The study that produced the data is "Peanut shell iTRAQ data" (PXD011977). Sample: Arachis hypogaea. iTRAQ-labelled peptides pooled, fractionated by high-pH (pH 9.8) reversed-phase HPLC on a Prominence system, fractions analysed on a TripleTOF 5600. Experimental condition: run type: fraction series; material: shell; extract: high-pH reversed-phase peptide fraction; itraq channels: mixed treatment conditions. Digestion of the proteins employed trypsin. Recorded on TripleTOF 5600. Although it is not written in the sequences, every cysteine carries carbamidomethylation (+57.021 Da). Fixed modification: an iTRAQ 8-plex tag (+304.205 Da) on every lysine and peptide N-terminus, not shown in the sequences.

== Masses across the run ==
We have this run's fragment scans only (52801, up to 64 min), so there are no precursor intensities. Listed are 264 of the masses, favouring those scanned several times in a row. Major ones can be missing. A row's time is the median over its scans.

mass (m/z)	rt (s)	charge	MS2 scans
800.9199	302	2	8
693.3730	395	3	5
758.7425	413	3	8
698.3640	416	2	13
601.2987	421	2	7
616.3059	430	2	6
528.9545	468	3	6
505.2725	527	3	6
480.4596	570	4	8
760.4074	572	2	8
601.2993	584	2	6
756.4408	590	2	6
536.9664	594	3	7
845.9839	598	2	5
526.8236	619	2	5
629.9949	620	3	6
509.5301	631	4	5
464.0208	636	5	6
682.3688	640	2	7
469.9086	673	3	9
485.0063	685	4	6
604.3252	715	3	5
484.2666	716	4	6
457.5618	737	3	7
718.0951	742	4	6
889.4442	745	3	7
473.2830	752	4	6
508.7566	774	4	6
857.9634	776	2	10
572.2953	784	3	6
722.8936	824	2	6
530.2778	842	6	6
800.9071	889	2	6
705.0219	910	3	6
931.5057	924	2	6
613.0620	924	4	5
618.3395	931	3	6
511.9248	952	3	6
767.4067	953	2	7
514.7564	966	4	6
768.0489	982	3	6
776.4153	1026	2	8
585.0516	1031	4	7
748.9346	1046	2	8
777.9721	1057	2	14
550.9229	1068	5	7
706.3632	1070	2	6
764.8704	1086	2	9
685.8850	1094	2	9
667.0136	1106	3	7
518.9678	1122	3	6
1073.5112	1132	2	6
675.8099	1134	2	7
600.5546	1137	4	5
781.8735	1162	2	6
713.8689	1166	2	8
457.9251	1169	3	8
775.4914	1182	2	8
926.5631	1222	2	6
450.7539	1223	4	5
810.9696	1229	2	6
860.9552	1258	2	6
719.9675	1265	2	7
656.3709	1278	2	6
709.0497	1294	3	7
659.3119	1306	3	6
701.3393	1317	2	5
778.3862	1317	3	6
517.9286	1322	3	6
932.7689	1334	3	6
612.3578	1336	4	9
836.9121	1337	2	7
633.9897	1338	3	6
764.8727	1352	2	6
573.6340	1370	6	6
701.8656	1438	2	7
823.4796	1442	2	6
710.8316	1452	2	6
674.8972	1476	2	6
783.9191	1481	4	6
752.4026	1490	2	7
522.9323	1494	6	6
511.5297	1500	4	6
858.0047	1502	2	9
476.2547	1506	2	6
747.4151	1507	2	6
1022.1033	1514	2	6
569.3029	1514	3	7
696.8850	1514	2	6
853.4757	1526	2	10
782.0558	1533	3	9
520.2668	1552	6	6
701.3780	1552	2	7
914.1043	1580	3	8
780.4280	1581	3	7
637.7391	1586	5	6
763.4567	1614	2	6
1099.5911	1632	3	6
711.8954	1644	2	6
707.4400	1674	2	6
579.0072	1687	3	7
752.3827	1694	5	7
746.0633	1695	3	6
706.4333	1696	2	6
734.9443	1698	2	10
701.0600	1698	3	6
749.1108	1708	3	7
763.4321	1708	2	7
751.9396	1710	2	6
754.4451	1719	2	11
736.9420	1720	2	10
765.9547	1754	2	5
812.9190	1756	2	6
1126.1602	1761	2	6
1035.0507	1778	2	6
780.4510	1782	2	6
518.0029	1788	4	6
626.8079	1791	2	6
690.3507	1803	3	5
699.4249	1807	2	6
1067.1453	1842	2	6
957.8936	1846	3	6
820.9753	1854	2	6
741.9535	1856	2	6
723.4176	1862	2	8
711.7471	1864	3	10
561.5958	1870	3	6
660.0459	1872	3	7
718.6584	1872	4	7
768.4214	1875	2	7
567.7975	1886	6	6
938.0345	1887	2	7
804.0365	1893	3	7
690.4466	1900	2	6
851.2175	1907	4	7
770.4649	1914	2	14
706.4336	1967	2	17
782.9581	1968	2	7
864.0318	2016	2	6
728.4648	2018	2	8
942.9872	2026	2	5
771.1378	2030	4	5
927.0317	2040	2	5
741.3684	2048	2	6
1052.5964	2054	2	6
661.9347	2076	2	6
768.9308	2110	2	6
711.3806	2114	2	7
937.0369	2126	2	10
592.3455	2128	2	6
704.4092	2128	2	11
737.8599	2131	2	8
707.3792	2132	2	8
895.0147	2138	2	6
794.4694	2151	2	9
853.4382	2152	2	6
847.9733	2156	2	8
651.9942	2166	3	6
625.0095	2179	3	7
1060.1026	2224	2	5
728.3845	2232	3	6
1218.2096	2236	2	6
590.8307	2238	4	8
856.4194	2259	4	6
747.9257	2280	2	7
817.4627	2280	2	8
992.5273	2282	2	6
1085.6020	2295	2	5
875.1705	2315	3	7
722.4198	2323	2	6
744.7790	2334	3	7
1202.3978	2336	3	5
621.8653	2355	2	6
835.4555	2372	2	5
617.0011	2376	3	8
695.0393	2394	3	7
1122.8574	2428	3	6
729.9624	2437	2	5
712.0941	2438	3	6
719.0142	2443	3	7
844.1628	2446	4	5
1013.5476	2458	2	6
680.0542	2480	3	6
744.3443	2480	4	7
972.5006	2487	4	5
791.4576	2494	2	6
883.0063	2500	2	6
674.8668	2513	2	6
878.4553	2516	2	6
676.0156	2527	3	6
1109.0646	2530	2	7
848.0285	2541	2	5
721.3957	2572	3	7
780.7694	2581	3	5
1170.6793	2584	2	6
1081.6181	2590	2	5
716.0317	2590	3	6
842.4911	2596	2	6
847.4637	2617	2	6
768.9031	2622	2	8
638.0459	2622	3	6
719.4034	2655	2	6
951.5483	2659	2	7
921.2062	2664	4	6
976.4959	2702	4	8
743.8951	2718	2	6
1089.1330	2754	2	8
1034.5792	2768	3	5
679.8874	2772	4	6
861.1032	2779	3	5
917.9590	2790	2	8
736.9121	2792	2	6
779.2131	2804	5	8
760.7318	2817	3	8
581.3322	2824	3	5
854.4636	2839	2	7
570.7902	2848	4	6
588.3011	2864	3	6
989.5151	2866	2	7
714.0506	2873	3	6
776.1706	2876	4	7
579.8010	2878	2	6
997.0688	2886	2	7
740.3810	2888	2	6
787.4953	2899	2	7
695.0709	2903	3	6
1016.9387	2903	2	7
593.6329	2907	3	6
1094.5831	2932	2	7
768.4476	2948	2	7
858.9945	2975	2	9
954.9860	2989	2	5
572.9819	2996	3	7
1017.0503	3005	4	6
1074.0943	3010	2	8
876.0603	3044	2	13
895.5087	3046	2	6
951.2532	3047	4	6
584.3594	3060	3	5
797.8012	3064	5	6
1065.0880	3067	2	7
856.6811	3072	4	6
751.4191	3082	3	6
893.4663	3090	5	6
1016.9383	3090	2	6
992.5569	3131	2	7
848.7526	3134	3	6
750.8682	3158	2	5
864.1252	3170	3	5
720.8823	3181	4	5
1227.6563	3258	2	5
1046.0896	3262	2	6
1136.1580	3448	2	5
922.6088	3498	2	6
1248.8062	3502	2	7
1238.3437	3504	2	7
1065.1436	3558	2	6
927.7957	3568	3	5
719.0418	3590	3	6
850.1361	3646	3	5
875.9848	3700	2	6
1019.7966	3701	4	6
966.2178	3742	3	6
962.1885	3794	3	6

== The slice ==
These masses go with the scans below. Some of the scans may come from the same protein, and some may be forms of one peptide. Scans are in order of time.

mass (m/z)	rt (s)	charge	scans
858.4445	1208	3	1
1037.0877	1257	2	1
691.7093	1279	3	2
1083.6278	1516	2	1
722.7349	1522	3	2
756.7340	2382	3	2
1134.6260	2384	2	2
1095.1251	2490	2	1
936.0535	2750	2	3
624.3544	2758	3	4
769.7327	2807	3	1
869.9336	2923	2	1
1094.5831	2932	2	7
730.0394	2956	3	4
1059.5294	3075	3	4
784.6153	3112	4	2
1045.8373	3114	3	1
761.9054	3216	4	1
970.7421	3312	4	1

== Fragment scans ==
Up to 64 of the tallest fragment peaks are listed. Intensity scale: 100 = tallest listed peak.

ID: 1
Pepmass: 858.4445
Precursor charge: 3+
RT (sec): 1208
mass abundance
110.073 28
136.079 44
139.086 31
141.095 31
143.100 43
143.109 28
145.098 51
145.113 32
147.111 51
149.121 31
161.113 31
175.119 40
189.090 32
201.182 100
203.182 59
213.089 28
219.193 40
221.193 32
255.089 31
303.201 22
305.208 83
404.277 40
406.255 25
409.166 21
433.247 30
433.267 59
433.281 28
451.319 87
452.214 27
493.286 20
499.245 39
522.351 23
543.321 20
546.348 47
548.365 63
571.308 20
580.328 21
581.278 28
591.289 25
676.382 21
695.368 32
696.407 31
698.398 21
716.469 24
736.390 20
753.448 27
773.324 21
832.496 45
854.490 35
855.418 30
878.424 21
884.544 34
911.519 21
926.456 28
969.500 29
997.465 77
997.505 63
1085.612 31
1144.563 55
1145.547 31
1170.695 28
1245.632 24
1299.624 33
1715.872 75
Peak annotations: y1 +K = 451.319, y2 +A = 522.351, y4 +SS = 696.407, y5 +G = 753.448, y6 +T = 854.490, y9 +NYN = 1245.632, b1 +T = 406.255, b5 = 855.418, b6 +A = 926.456, b7 +A = 997.505, b8 +F = 1144.563, y10-NH3 = 1299.624, a7 = 969.500
Peptide: TTTSCAAFLANYNTGSSAK
Match confidence: very strong
From: Beta-galactosidase (Ahy_B03g065704, A0A445A266)

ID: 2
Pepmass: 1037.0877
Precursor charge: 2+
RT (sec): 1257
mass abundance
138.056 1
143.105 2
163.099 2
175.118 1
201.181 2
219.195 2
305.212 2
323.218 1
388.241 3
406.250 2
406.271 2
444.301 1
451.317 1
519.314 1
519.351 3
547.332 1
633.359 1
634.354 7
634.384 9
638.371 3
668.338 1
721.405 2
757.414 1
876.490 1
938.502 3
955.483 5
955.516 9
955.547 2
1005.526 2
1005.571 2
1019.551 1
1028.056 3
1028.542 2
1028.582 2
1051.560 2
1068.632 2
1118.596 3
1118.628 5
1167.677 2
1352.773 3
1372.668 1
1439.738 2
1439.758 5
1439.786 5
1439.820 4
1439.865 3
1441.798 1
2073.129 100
Peak annotations: y1 +R = 175.118, y4 +GVL = 444.301, y6 +GH = 638.371, y9 +PGY = 955.516, y11 +VI = 1167.677, y13 +GQ = 1352.773, y14 +S = 1439.786, b1 +T = 406.271, b2 +L = 519.351, b3 +N(deam) = 634.384, b4 +S = 721.405, b7 +GQV = 1005.571, b8 +I = 1118.628, y9-NH3 = 938.502, y10-NH3 = 1051.560, prec-H2O++ = 1028.056, prec-NH3++ = 1028.542, cleaved tag = 305.212
Peptide: TLN(deam)SGQVIPGYGHGVLR
Match confidence: strong
From: Citrate synthase (Ahy_B08g090967, A0A444Y174)

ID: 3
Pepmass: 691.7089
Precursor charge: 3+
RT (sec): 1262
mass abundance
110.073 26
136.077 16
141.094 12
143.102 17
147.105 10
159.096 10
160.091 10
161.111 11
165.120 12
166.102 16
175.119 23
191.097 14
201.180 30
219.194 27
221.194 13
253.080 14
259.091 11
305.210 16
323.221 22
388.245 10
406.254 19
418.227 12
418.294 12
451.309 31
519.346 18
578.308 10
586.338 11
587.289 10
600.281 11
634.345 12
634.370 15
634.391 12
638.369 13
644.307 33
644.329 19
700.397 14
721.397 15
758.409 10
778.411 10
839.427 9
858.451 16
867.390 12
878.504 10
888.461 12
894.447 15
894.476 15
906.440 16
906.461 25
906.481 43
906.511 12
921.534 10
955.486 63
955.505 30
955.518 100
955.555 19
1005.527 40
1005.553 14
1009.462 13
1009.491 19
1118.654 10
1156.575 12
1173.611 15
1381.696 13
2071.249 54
Same neutral mass as scan 2, at another charge and at about the same time. The peaks in common include that scan's b2, b3, b4, b7, y1, y6 and y9.
Peak annotations: y1 +R = 175.119, y6 = 638.369, y8 +GY = 858.451, y9 +P = 955.505, b1 +T = 406.254, b2 +L = 519.346, b3 +N(deam) = 634.370, b4 +S = 721.397, b5 +G = 778.411, b6 +Q = 906.481, b7 +V = 1005.553, b8 +I = 1118.654, b6-H2O = 888.461, immonium H = 110.073, immonium Y = 136.077, cleaved tag = 305.210
Peptide: TLN(deam)SGQVIPGYGHGVLR
Match confidence: very strong
From: Citrate synthase (Ahy_B08g090967, A0A444Y174)

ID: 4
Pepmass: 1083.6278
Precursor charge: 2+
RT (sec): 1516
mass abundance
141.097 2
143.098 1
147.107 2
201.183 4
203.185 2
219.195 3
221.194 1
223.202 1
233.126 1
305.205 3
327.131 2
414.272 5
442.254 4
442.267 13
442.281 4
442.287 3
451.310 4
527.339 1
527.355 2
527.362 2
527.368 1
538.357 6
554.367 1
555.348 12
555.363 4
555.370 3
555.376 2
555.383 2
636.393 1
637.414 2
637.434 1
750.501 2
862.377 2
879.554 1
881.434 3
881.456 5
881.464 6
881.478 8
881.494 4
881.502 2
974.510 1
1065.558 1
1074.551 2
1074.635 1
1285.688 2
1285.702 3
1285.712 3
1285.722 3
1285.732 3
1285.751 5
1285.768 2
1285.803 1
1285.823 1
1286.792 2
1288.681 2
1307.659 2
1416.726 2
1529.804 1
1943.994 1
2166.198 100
Peak annotations: y1 +K = 451.310, y2 +S = 538.357, y3 +V = 637.414, y4 +L = 750.501, y8 = 1285.751, b1 +H = 442.267, b2 +L = 555.363, b5 +PND = 881.478, b8 +PYF = 1288.681, b9 +Q = 1416.726, b10 +L = 1529.804, a1 = 414.272, a2 = 527.362, internal PND = 327.131
Peptide: HLPNDPYFQLVSK
Match confidence: very strong
From: Citrate synthase (Ahy_B08g090967, A0A444Y174)

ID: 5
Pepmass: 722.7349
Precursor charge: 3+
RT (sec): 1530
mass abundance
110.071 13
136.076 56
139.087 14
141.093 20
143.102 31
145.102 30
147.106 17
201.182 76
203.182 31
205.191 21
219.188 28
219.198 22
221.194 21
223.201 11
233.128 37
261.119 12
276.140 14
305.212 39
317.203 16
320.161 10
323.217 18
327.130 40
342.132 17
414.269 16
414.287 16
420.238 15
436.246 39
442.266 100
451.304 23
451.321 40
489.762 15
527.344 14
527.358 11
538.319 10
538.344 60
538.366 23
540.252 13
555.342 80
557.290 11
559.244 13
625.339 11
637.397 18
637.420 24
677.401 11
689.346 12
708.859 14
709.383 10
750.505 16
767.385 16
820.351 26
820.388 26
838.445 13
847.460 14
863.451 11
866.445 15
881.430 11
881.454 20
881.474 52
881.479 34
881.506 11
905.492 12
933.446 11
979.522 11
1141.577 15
The same neutral mass as scan 4, in a different charge state and at about the same time. Recurring here: scan 4's b1, b5, y1, y2, y3 and y4.
Peak annotations: y1 +K = 451.321, y2 +S = 538.344, y3 +V = 637.420, y4 +L = 750.505, b1 +H = 442.266, b2 +L = 555.342, b5 +PND = 881.479, b6++ +P = 489.762, b7 +Y = 1141.577, b9++ +FQ = 708.859, b5-H2O = 863.451, a1 = 414.269, a2 = 527.358, internal PND = 327.130, immonium H = 110.071, immonium Y = 136.076, cleaved tag = 305.212
Peptide: HLPNDPYFQLVSK
Match confidence: very strong
From: Citrate synthase (Ahy_B08g090967, A0A444Y174)

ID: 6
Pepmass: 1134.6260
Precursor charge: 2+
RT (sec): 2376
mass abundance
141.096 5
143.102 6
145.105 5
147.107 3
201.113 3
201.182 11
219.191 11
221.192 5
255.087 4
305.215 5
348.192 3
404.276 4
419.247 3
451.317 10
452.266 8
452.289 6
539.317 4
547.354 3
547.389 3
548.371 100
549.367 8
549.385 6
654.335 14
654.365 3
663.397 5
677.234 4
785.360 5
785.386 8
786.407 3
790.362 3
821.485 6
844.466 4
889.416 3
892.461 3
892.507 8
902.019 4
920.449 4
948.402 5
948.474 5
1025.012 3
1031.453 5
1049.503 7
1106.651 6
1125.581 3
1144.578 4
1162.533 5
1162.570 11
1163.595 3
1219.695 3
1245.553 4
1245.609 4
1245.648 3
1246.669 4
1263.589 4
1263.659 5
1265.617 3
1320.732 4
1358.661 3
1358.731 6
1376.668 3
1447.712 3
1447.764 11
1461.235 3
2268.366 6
Peak annotations: y1 +K = 451.317, y2 +P = 548.371, y3 +D = 663.397, y5 +SA = 821.485, y6 +A = 892.507, y8 +TI = 1106.651, b1 +F = 452.289, b2 +S = 539.317, b3 +D = 654.335, b4 +M = 785.386, b6 +YT = 1049.503, b7 +L = 1162.570, b10 +TIA = 1447.764, b7-H2O = 1144.578, b8-H2O = 1245.609, b9-H2O = 1358.731, prec-H2O++ = 1125.581, cleaved tag = 305.215
Peptide: FSDMYTLTIASADPK
Match confidence: very strong
From: Signal peptidase complex subunit 2 (Ahy_B07g087867, A0A444YD49)

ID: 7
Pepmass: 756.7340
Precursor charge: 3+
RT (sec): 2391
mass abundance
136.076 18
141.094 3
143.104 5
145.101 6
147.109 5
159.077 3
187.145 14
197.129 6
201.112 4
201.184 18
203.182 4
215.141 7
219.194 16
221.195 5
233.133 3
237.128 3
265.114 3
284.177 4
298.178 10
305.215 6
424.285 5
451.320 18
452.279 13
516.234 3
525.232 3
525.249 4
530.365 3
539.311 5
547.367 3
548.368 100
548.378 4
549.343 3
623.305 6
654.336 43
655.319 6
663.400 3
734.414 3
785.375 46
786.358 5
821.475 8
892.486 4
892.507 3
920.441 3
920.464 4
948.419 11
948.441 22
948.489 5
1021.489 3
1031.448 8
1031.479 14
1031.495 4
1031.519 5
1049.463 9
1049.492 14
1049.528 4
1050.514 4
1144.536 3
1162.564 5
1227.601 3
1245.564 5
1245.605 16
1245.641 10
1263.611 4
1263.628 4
Same neutral mass as scan 6, at another charge and at about the same time. Shared peaks include scan 6's b4, b6, b7, y1, y2, y3, y5 and y6.
Peak annotations: y1 +K = 451.320, y2 +P = 548.368, y3 +D = 663.400, y5 +SA = 821.475, y6 +A = 892.507, b1 +F = 452.279, b2 +S = 539.311, b3 +D = 654.336, b4 +M = 785.375, b5 +Y = 948.441, b6 +T = 1049.492, b7 +L = 1162.564, b8 +T = 1263.628, b6-H2O = 1031.479, b8-H2O = 1245.605, a1 = 424.285, a5 = 920.441, a6 = 1021.489, internal AS = 159.077, immonium Y = 136.076
Peptide: FSDMYTLTIASADPK
Match confidence: very strong
From: Signal peptidase complex subunit 2 (Ahy_B07g087867, A0A444YD49)

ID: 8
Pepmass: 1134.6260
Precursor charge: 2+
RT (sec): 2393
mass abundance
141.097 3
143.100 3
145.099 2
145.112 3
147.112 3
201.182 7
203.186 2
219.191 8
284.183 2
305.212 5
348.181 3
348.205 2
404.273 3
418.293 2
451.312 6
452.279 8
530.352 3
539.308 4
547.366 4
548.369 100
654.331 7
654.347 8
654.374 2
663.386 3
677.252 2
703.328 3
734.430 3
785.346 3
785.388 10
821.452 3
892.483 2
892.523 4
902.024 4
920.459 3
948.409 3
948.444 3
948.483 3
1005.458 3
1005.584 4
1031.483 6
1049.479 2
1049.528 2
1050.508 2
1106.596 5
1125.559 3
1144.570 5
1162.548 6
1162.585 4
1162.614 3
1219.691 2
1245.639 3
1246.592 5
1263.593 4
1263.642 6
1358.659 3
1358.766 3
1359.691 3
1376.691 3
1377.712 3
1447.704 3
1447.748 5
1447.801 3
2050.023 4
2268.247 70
Same precursor as scan 6 and at about the same time. The peaks in common include that scan's b3, b4, b6, b7, b10, y1, y2 and y3.
Peak annotations: y1 +K = 451.312, y2 +P = 548.369, y3 +D = 663.386, y4 +A = 734.430, y5 +S = 821.452, y7 +IA = 1005.584, b1 +F = 452.279, b2 +S = 539.308, b3 +D = 654.347, b4 +M = 785.388, b5 +Y = 948.444, b6 +T = 1049.479, b7 +L = 1162.585, b8 +T = 1263.642, b9 +I = 1376.691, b10 +A = 1447.748, b6-H2O = 1031.483, b7-H2O = 1144.570, cleaved tag = 305.212
Peptide: FSDMYTLTIASADPK
Match confidence: very strong
From: Signal peptidase complex subunit 2 (Ahy_B07g087867, A0A444YD49)

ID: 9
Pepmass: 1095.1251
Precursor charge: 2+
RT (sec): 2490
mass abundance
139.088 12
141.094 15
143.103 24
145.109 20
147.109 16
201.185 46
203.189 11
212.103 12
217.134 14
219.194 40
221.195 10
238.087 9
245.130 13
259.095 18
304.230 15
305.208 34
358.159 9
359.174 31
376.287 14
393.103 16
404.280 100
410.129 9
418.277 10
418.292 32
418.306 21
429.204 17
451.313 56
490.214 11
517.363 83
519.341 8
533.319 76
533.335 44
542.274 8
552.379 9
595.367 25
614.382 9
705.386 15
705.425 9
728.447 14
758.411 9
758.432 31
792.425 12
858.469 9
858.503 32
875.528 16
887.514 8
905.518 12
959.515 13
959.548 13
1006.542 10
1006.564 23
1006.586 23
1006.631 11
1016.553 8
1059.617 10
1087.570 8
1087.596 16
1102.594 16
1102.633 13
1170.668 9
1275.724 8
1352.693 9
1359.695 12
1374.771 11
Peak annotations: y1 +K = 451.313, y7 = 1170.668, b1 +L = 418.292, b2 +T = 519.341, b5 +ADS = 792.425, b6 +L = 905.518, b9 +LEQ = 1275.724, b10 +V = 1374.771, b6-H2O = 887.514
Peptide: LTADSLLEQVYVTK with an M+1 precursor
Match confidence: moderate
From: Beta-galactosidase (Ahy_B03g065704, A0A445A266), if the peptide is right

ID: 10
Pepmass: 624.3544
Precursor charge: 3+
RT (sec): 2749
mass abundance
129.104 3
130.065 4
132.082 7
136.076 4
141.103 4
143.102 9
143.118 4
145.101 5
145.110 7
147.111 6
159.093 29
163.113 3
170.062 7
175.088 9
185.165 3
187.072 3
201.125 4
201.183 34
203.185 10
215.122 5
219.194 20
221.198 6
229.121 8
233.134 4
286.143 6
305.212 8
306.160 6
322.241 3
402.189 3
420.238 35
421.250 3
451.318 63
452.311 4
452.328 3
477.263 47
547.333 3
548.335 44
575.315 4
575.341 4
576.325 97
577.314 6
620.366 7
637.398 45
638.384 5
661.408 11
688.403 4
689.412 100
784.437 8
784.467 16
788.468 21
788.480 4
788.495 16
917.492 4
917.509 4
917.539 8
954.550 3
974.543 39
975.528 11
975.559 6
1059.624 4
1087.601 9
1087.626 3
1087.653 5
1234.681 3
Peak annotations: y1 +K = 451.318, y2 +W = 637.398, y3 +F = 784.467, b1 +D = 420.238, b2 +G = 477.263, b3 +V = 576.325, b4 +L = 689.412, b5 +V = 788.480, b7 +EG = 974.543, b8 +L = 1087.626, b9 +F = 1234.681, y2-NH3 = 620.366, a3 = 548.335, internal EG = 187.072, immonium W = 159.093, cleaved tag = 305.212
Peptide: DGVLVEGLFWK
Match confidence: very strong
From: Signal peptidase complex subunit 2 (Ahy_B07g087867, A0A444YD49)

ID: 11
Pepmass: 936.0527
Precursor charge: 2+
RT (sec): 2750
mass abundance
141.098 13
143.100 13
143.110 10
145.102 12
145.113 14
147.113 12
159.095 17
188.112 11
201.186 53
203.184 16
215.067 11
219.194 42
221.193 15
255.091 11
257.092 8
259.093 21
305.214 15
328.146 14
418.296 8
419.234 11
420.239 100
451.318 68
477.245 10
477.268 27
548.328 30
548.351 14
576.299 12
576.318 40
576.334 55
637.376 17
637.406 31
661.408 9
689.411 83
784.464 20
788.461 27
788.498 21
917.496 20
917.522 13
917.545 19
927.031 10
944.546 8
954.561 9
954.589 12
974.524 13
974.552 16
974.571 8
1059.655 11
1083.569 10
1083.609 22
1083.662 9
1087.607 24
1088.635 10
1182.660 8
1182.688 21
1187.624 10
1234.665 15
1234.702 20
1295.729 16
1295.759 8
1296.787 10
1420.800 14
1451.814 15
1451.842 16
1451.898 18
Same neutral mass as scan 10, in a different charge state and at about the same time. The peaks in common include scan 10's b2, b3, b4, b7, b9, y1, y2 and y3.
Peak annotations: y1 +K = 451.318, y2 +W = 637.406, y3 +F = 784.464, y5 +GL = 954.561, y6 +E = 1083.609, y7 +V = 1182.688, y8 +L = 1295.759, y10 +GV = 1451.842, b1 +D = 420.239, b2 +G = 477.268, b3 +V = 576.334, b4 +L = 689.411, b6 +VE = 917.522, b7 +G = 974.552, b9 +LF = 1234.702, b10 +W = 1420.800, a3 = 548.328, prec-H2O++ = 927.031, cleaved tag = 305.214
Peptide: DGVLVEGLFWK
Match confidence: very strong
From: Signal peptidase complex subunit 2 (Ahy_B07g087867, A0A444YD49)

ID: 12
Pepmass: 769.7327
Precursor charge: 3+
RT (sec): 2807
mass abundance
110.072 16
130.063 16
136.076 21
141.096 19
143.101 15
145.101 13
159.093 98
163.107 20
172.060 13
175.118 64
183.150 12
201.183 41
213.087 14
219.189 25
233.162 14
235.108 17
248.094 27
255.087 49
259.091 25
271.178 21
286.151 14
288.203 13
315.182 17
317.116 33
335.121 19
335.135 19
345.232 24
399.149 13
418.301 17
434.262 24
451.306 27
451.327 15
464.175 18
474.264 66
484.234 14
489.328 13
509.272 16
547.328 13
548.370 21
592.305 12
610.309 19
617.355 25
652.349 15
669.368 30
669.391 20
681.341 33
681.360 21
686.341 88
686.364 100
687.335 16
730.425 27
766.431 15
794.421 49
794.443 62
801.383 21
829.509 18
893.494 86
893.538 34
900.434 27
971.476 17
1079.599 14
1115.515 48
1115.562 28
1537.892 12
Peak annotations: y1 +R = 175.118, y2 +I = 288.203, y4 +EG = 474.264, y6 +PD = 686.341, y7 +D = 801.383, y8 +V = 900.434, y9 +A = 971.476, y11 +GS = 1115.515, b2 +GM(ox) = 509.272, b3 +T = 610.309, b4 +A = 681.360, b5 +L = 794.443, b6 +V = 893.494, b7 +W = 1079.599, y2-NH3 = 271.178, y5-H2O++ = 286.151, b3-H2O = 592.305, b4-CH4SO = 617.355, b6-CH4SO = 829.509, internal PDEG = 399.149, immonium W = 159.093
Peptide: GM(ox)TALVWLGSAVDPDEGIR
Match confidence: very strong
From: Citrate synthase (Ahy_B08g090967, A0A444Y174)

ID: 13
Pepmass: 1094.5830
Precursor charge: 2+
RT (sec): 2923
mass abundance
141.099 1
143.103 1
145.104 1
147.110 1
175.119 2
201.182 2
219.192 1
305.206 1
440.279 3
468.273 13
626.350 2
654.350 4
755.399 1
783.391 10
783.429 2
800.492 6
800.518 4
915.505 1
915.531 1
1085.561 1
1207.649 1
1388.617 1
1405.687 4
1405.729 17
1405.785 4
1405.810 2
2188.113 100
Peak annotations: y1 +R = 175.119, y7 = 800.492, y8 +D = 915.531, y10 +YE = 1207.649, y12 +PT = 1405.729, b1 +Y = 468.273, b2 +W = 654.350, b3 +E = 783.391, b8 = 1388.617, a1 = 440.279, a2 = 626.350, a3 = 755.399, prec-H2O++ = 1085.561, prec = 2188.113
Peptide: YWEPTYEDTLNLIAR
Match confidence: very strong
From: Citrate synthase (Ahy_B08g090967, A0A444Y174)

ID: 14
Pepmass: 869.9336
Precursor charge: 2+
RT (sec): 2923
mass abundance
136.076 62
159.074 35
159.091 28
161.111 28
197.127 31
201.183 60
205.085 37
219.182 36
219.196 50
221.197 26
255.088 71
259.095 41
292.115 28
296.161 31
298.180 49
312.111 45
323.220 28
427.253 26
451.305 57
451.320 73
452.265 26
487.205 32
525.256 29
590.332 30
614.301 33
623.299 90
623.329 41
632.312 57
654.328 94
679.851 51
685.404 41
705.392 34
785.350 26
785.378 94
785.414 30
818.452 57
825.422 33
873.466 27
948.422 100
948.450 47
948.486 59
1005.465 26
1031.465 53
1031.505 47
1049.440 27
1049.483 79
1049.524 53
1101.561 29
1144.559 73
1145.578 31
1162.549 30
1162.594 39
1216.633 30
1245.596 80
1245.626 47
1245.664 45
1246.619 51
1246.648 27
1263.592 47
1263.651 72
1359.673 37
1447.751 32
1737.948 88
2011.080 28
Relative to scan 7, the neutral mass is about 529.33 Da lighter. Shared peaks include that scan's b3, b4, b5 and b6.
Peak annotations: y2 +AD = 205.085, y3 +S = 292.115, b3 +FSD = 654.328, b4 +M = 785.378, b5 +Y = 948.450, b6 +T = 1049.483, b7 +L = 1162.594, b10 +TIA = 1447.751, b6-H2O = 1031.465, b7-H2O = 1144.559, b8-H2O = 1245.626, immonium Y = 136.076, b8-H2O iso1 = 1246.619
Peptide: FSDMYTLTIASAD
Match confidence: very strong
From: Signal peptidase complex subunit 2 (Ahy_B07g087867, A0A444YD49)

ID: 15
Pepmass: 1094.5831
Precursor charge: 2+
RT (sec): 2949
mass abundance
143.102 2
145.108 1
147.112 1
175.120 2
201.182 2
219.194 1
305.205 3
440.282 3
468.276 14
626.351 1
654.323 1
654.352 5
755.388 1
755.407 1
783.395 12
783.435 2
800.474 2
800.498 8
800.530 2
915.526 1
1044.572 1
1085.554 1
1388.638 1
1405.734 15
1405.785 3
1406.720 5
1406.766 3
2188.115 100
Same precursor as scan 13 and at about the same time. The peaks in common include that scan's b1, b2, b3, b8, y1, y7, y8 and y12.
Peak annotations: y1 +R = 175.120, y7 = 800.498, y8 +D = 915.526, y9 +E = 1044.572, y12 +PTY = 1405.734, b1 +Y = 468.276, b2 +W = 654.352, b3 +E = 783.395, b8 = 1388.638, a1 = 440.282, a2 = 626.351, a3 = 755.407, prec-H2O++ = 1085.554, prec = 2188.115
Peptide: YWEPTYEDTLNLIAR
Match confidence: very strong
From: Citrate synthase (Ahy_B08g090967, A0A444Y174)

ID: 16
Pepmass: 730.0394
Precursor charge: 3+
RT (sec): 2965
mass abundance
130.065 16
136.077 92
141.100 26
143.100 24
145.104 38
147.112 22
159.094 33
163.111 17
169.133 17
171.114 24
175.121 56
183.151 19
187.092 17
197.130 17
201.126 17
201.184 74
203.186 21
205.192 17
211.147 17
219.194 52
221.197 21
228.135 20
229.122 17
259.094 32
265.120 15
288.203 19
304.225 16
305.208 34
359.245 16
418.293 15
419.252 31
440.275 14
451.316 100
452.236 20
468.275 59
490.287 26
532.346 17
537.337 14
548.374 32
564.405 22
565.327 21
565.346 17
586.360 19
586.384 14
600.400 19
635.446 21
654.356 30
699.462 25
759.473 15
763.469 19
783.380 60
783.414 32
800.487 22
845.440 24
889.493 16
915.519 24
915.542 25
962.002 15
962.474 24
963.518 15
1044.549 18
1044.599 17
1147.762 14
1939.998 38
The same neutral mass as scan 13, at another charge. Recurring here: that scan's b1, b2, y1, y7 and y8.
Peak annotations: y1 +R = 175.121, y3 +IA = 359.245, y5 +NL = 586.360, y6 +L = 699.462, y7 +T = 800.487, y8 +D = 915.519, y9 +E = 1044.549, b1 +Y = 468.275, b2 +W = 654.356, a1 = 440.275, immonium Y = 136.077, immonium W = 159.094
Peptide: YWEPTYEDTLNLIAR
Match confidence: very strong
From: Citrate synthase (Ahy_B08g090967, A0A444Y174)

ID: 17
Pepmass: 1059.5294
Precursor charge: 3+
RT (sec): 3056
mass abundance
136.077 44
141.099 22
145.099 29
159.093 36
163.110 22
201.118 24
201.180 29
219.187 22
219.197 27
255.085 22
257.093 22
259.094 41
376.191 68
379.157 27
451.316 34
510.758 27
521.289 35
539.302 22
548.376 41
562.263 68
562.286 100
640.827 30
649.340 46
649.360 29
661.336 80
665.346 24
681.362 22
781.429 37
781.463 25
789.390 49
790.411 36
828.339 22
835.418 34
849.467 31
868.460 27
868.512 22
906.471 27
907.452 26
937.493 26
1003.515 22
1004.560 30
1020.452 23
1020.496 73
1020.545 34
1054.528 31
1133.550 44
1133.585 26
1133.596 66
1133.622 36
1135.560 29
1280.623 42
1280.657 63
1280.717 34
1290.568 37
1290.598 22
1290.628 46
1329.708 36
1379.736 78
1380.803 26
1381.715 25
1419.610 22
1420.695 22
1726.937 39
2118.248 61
Peak annotations: y3 +SNR = 376.191, y4 +W = 562.263, y5 +V = 661.336, y6 +Q = 789.390, y8 +TL = 1003.515, y11 +GDD = 1290.598, y12 +E = 1419.610, b2 +SE = 521.289, b3 +Q = 649.340, b4 +W = 835.418, b5 +A = 906.471, b7 +GG = 1020.496, b8 +L = 1133.585, b9 +F = 1280.657, b10 +V = 1379.736, internal YQS = 379.157, immonium Y = 136.077, immonium W = 159.093
Peptide: SEQWAGGLFVYQSEGDDTLQVWSNR
Match confidence: very strong
From: Amine oxidase (Ahy_B08g090339, A0A444Y056) (or a close relative)

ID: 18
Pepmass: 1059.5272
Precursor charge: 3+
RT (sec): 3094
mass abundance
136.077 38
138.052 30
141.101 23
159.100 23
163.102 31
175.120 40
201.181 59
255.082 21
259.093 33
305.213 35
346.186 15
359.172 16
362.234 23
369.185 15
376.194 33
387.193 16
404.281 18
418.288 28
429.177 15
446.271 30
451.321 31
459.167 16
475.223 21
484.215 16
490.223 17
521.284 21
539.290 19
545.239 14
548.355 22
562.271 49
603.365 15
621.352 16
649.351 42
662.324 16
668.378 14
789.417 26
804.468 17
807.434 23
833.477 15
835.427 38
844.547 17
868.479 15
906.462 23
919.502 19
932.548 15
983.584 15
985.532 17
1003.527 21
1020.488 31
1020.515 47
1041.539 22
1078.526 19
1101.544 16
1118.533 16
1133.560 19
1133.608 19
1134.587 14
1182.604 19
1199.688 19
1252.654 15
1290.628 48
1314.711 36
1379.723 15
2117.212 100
The same precursor as scan 17. Recurring here: scan 17's b4, b5, b7, b8, b10, y3, y4 and y8.
Peak annotations: y1 +R = 175.120, y3 +SN = 376.194, y4 +W = 562.271, y8 = 1003.527, y11 +GDD = 1290.628, b2 +SE = 521.284, b3 +Q = 649.351, b4 +W = 835.427, b5 +A = 906.462, b7 +GG = 1020.515, b8 +L = 1133.608, b10 +FV = 1379.723, y3-NH3 = 359.172, y4-NH3 = 545.239, y8-H2O = 985.532, y9-NH3 = 1101.544, a3 = 621.352, a4 = 807.434, immonium Y = 136.077, cleaved tag = 305.213
Peptide: SEQWAGGLFVYQSEGDDTLQVWSNR
Match confidence: very strong
From: Amine oxidase (Ahy_B08g090339, A0A444Y056) (or a close relative)

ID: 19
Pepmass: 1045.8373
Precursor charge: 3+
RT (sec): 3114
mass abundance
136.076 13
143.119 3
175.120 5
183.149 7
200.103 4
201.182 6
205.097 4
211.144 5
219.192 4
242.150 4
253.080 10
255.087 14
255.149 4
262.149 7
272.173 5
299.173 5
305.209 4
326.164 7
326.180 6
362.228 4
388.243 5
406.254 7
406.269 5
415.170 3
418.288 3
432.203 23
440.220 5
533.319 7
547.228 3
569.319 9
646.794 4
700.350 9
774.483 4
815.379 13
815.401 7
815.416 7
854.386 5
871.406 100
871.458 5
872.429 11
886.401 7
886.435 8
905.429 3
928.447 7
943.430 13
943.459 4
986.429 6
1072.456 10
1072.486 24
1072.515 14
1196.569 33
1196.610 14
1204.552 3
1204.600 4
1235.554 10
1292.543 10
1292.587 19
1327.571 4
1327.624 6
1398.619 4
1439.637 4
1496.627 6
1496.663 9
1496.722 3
Peak annotations: y1 +R = 175.120, y2 +P = 272.173, y3 +C = 432.203, y4 +D = 547.228, y7 +PLN = 871.406, y8 +D = 986.429, y10 +PL = 1196.569, y11 +M = 1327.624, b1 +T = 406.254, b2 +Y = 569.319, b4 +MD = 815.401, b5 +A = 886.435, b6 +G = 943.459, b7 +E = 1072.486, b8 +Y = 1235.554, b9 +G = 1292.587, b10 +F = 1439.637, b11 +G = 1496.663, y2-NH3 = 255.149, y3-NH3 = 415.170, y7-NH3 = 854.386, internal PL-CO = 183.149, internal QA = 200.103, internal GF = 205.097, internal PL = 211.144, internal LQ = 242.150, internal GLQ = 299.173, immonium Y = 136.076
Peptide: TYMDAGEYGFGLQAMPLDPLNDCPR
Match confidence: very strong
From: Amine oxidase (Ahy_B08g090339, A0A444Y056)

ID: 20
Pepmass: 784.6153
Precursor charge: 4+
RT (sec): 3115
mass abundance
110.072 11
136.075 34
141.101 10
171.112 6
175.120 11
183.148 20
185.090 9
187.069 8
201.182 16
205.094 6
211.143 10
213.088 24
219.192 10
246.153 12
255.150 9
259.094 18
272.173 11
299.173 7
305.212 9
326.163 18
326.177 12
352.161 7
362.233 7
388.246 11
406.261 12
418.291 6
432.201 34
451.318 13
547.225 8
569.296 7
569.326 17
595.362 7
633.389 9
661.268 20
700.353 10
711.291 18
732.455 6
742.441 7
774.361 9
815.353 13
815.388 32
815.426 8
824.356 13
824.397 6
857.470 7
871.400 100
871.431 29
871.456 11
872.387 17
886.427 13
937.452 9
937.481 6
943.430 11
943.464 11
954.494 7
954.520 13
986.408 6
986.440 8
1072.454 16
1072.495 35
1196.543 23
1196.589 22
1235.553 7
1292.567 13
Same neutral mass as scan 19, in a different charge state and at about the same time. Shared peaks include scan 19's b9, y1, y2, y3, y4, y7, y8 and y10.
Peak annotations: y1 +R = 175.120, y2 +P = 272.173, y3 +C = 432.201, y4 +D = 547.225, y5 +N = 661.268, y6 +L = 774.361, y7 +P = 871.400, y8 +D = 986.440, y10 +PL = 1196.589, b1 +T = 406.261, b2 +Y = 569.326, b3 +M = 700.353, b4 +D = 815.388, b5 +A = 886.427, b6 +G = 943.464, b7 +E = 1072.495, b8 +Y = 1235.553, b9 +G = 1292.567, y2-NH3 = 255.150, internal GL = 171.112, internal PL-CO = 183.148, internal DP-CO = 185.090, internal PL = 211.143, internal DP = 213.088, internal GLQ = 299.173, immonium Y = 136.075, cleaved tag = 305.212
Peptide: TYMDAGEYGFGLQAMPLDPLNDCPR
Match confidence: very strong
From: Amine oxidase (Ahy_B08g090339, A0A444Y056)

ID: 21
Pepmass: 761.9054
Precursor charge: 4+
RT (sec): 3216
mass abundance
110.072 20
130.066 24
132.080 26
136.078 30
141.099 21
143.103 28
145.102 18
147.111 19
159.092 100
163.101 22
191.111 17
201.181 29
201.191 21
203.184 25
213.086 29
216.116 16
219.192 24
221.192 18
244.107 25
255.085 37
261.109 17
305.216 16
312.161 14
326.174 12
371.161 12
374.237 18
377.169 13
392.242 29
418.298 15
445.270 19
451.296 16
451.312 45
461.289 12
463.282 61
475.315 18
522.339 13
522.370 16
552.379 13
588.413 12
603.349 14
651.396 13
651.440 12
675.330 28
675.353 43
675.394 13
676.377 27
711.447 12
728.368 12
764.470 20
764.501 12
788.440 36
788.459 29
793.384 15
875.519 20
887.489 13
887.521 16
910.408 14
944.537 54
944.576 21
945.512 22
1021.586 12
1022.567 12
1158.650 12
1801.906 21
Peak annotations: y1 +K = 451.312, y3 +EA = 651.396, y4 +L = 764.470, y6 +EQ = 1021.586, y7 +H = 1158.650, y13 = 1801.906, b1 +S = 392.242, b2 +A = 463.282, b4 +PD = 675.353, b5 +L = 788.440, b6 +V = 887.521, b7 +G = 944.537, y4-NH3++ = 374.237, y5-NH3 = 875.519, y10-NH3++ = 728.368, b2-H2O = 445.270, immonium H = 110.072, immonium W = 159.092
Peptide: SAPDLVGWLSELNEAHEQLEAK
Match confidence: very strong
From: Sas10 C-terminal domain-containing protein (Ahy_A10g049583, A0A445B7H4)

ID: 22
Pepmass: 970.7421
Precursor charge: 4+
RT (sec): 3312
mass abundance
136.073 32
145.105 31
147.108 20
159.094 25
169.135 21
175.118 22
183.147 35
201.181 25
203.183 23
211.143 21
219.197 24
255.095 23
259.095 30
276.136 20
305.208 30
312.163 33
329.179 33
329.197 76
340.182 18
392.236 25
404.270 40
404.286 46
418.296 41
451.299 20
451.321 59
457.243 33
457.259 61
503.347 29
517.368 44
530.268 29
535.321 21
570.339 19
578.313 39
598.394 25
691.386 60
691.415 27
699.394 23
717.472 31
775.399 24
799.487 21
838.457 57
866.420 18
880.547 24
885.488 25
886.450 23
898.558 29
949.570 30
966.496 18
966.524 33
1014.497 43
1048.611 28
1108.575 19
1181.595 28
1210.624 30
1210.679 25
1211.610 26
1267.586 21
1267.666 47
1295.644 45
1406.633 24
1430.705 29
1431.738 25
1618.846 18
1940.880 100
Peak annotations: y1 +R = 175.118, y3 +PG = 329.197, y5 +GA = 457.259, y6 +I = 570.339, y9 +EWE = 1014.497, y11 +PV = 1210.624, y12 +G = 1267.666, y13 +Y = 1430.705, b3 +SEG = 578.313, b4 +L = 691.386, b5 +F = 838.457, b6 +Q = 966.524, b8 +SQ = 1181.595, b10 +GG = 1295.644, b13 +PII = 1618.846, y3-NH3 = 312.163, prec-NH3++++ = 966.496, internal SQI = 329.179, immonium Y = 136.073, immonium W = 159.094
Peptide: SEGLFQSQGGPIIMSQIENEYGPVEWEIGAPGR
Match confidence: strong
From: Beta-galactosidase (Ahy_B03g065704, A0A445A266)

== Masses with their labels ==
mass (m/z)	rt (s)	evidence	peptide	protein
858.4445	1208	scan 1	TTTSCAAFLANYNTGSSAK	Beta-galactosidase (A0A445A266)
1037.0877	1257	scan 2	TLN(deam)SGQVIPGYGHGVLR	Citrate synthase (A0A444Y174)
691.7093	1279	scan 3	TLN(deam)SGQVIPGYGHGVLR	Citrate synthase (A0A444Y174)
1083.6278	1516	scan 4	HLPNDPYFQLVSK	Citrate synthase (A0A444Y174)
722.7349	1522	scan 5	HLPNDPYFQLVSK	Citrate synthase (A0A444Y174)
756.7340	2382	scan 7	FSDMYTLTIASADPK	Signal peptidase complex subunit 2 (A0A444YD49)
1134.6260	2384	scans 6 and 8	FSDMYTLTIASADPK	Signal peptidase complex subunit 2 (A0A444YD49)
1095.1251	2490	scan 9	LTADSLLEQVYVTK with an M+1 precursor (uncertain)	Beta-galactosidase (A0A445A266), if the peptide is right
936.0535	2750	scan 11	DGVLVEGLFWK	Signal peptidase complex subunit 2 (A0A444YD49)
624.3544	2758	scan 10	DGVLVEGLFWK	Signal peptidase complex subunit 2 (A0A444YD49)
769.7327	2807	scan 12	GM(ox)TALVWLGSAVDPDEGIR	Citrate synthase (A0A444Y174)
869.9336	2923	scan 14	FSDMYTLTIASAD	Signal peptidase complex subunit 2 (A0A444YD49)
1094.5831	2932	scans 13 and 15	YWEPTYEDTLNLIAR	Citrate synthase (A0A444Y174)
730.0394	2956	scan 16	YWEPTYEDTLNLIAR	Citrate synthase (A0A444Y174)
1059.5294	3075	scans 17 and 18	SEQWAGGLFVYQSEGDDTLQVWSNR	Amine oxidase (A0A444Y056) (or a close relative)
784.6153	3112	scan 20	TYMDAGEYGFGLQAMPLDPLNDCPR	Amine oxidase (A0A444Y056)
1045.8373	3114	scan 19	TYMDAGEYGFGLQAMPLDPLNDCPR	Amine oxidase (A0A444Y056)
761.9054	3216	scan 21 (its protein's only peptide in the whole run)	SAPDLVGWLSELNEAHEQLEAK	Sas10 C-terminal domain-containing protein (A0A445B7H4) (rests on one peptide)
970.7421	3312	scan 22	SEGLFQSQGGPIIMSQIENEYGPVEWEIGAPGR	Beta-galactosidase (A0A445A266)

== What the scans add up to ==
- Scans 1 and 22: 2 peptides of Beta-galactosidase (Ahy_B03g065704, A0A445A266). These scans cover residues 161-193 and 364-382 of its 721 residues. Scan 9 may belong here too.
- Scans 2, 3, 4, 5, 12, 13, 15 and 16: 4 peptides of Citrate synthase (Ahy_B08g090967, A0A444Y174). These scans cover residues 81-99, 201-215, 342-358 and 374-386 of its 470 residues.
- Scans 6, 7, 8, 10, 11 and 14: 3 peptides of Signal peptidase complex subunit 2 (Ahy_B07g087867, A0A444YD49). These scans cover residues 119-133 and 154-164 of its 181 residues.
- Scans 17, 18, 19 and 20: 2 peptides of Amine oxidase (Ahy_B08g090339, A0A444Y056). These scans cover residues 377-401 and 644-668 of its 737 residues. 1 of the peptides could also come from a close relative.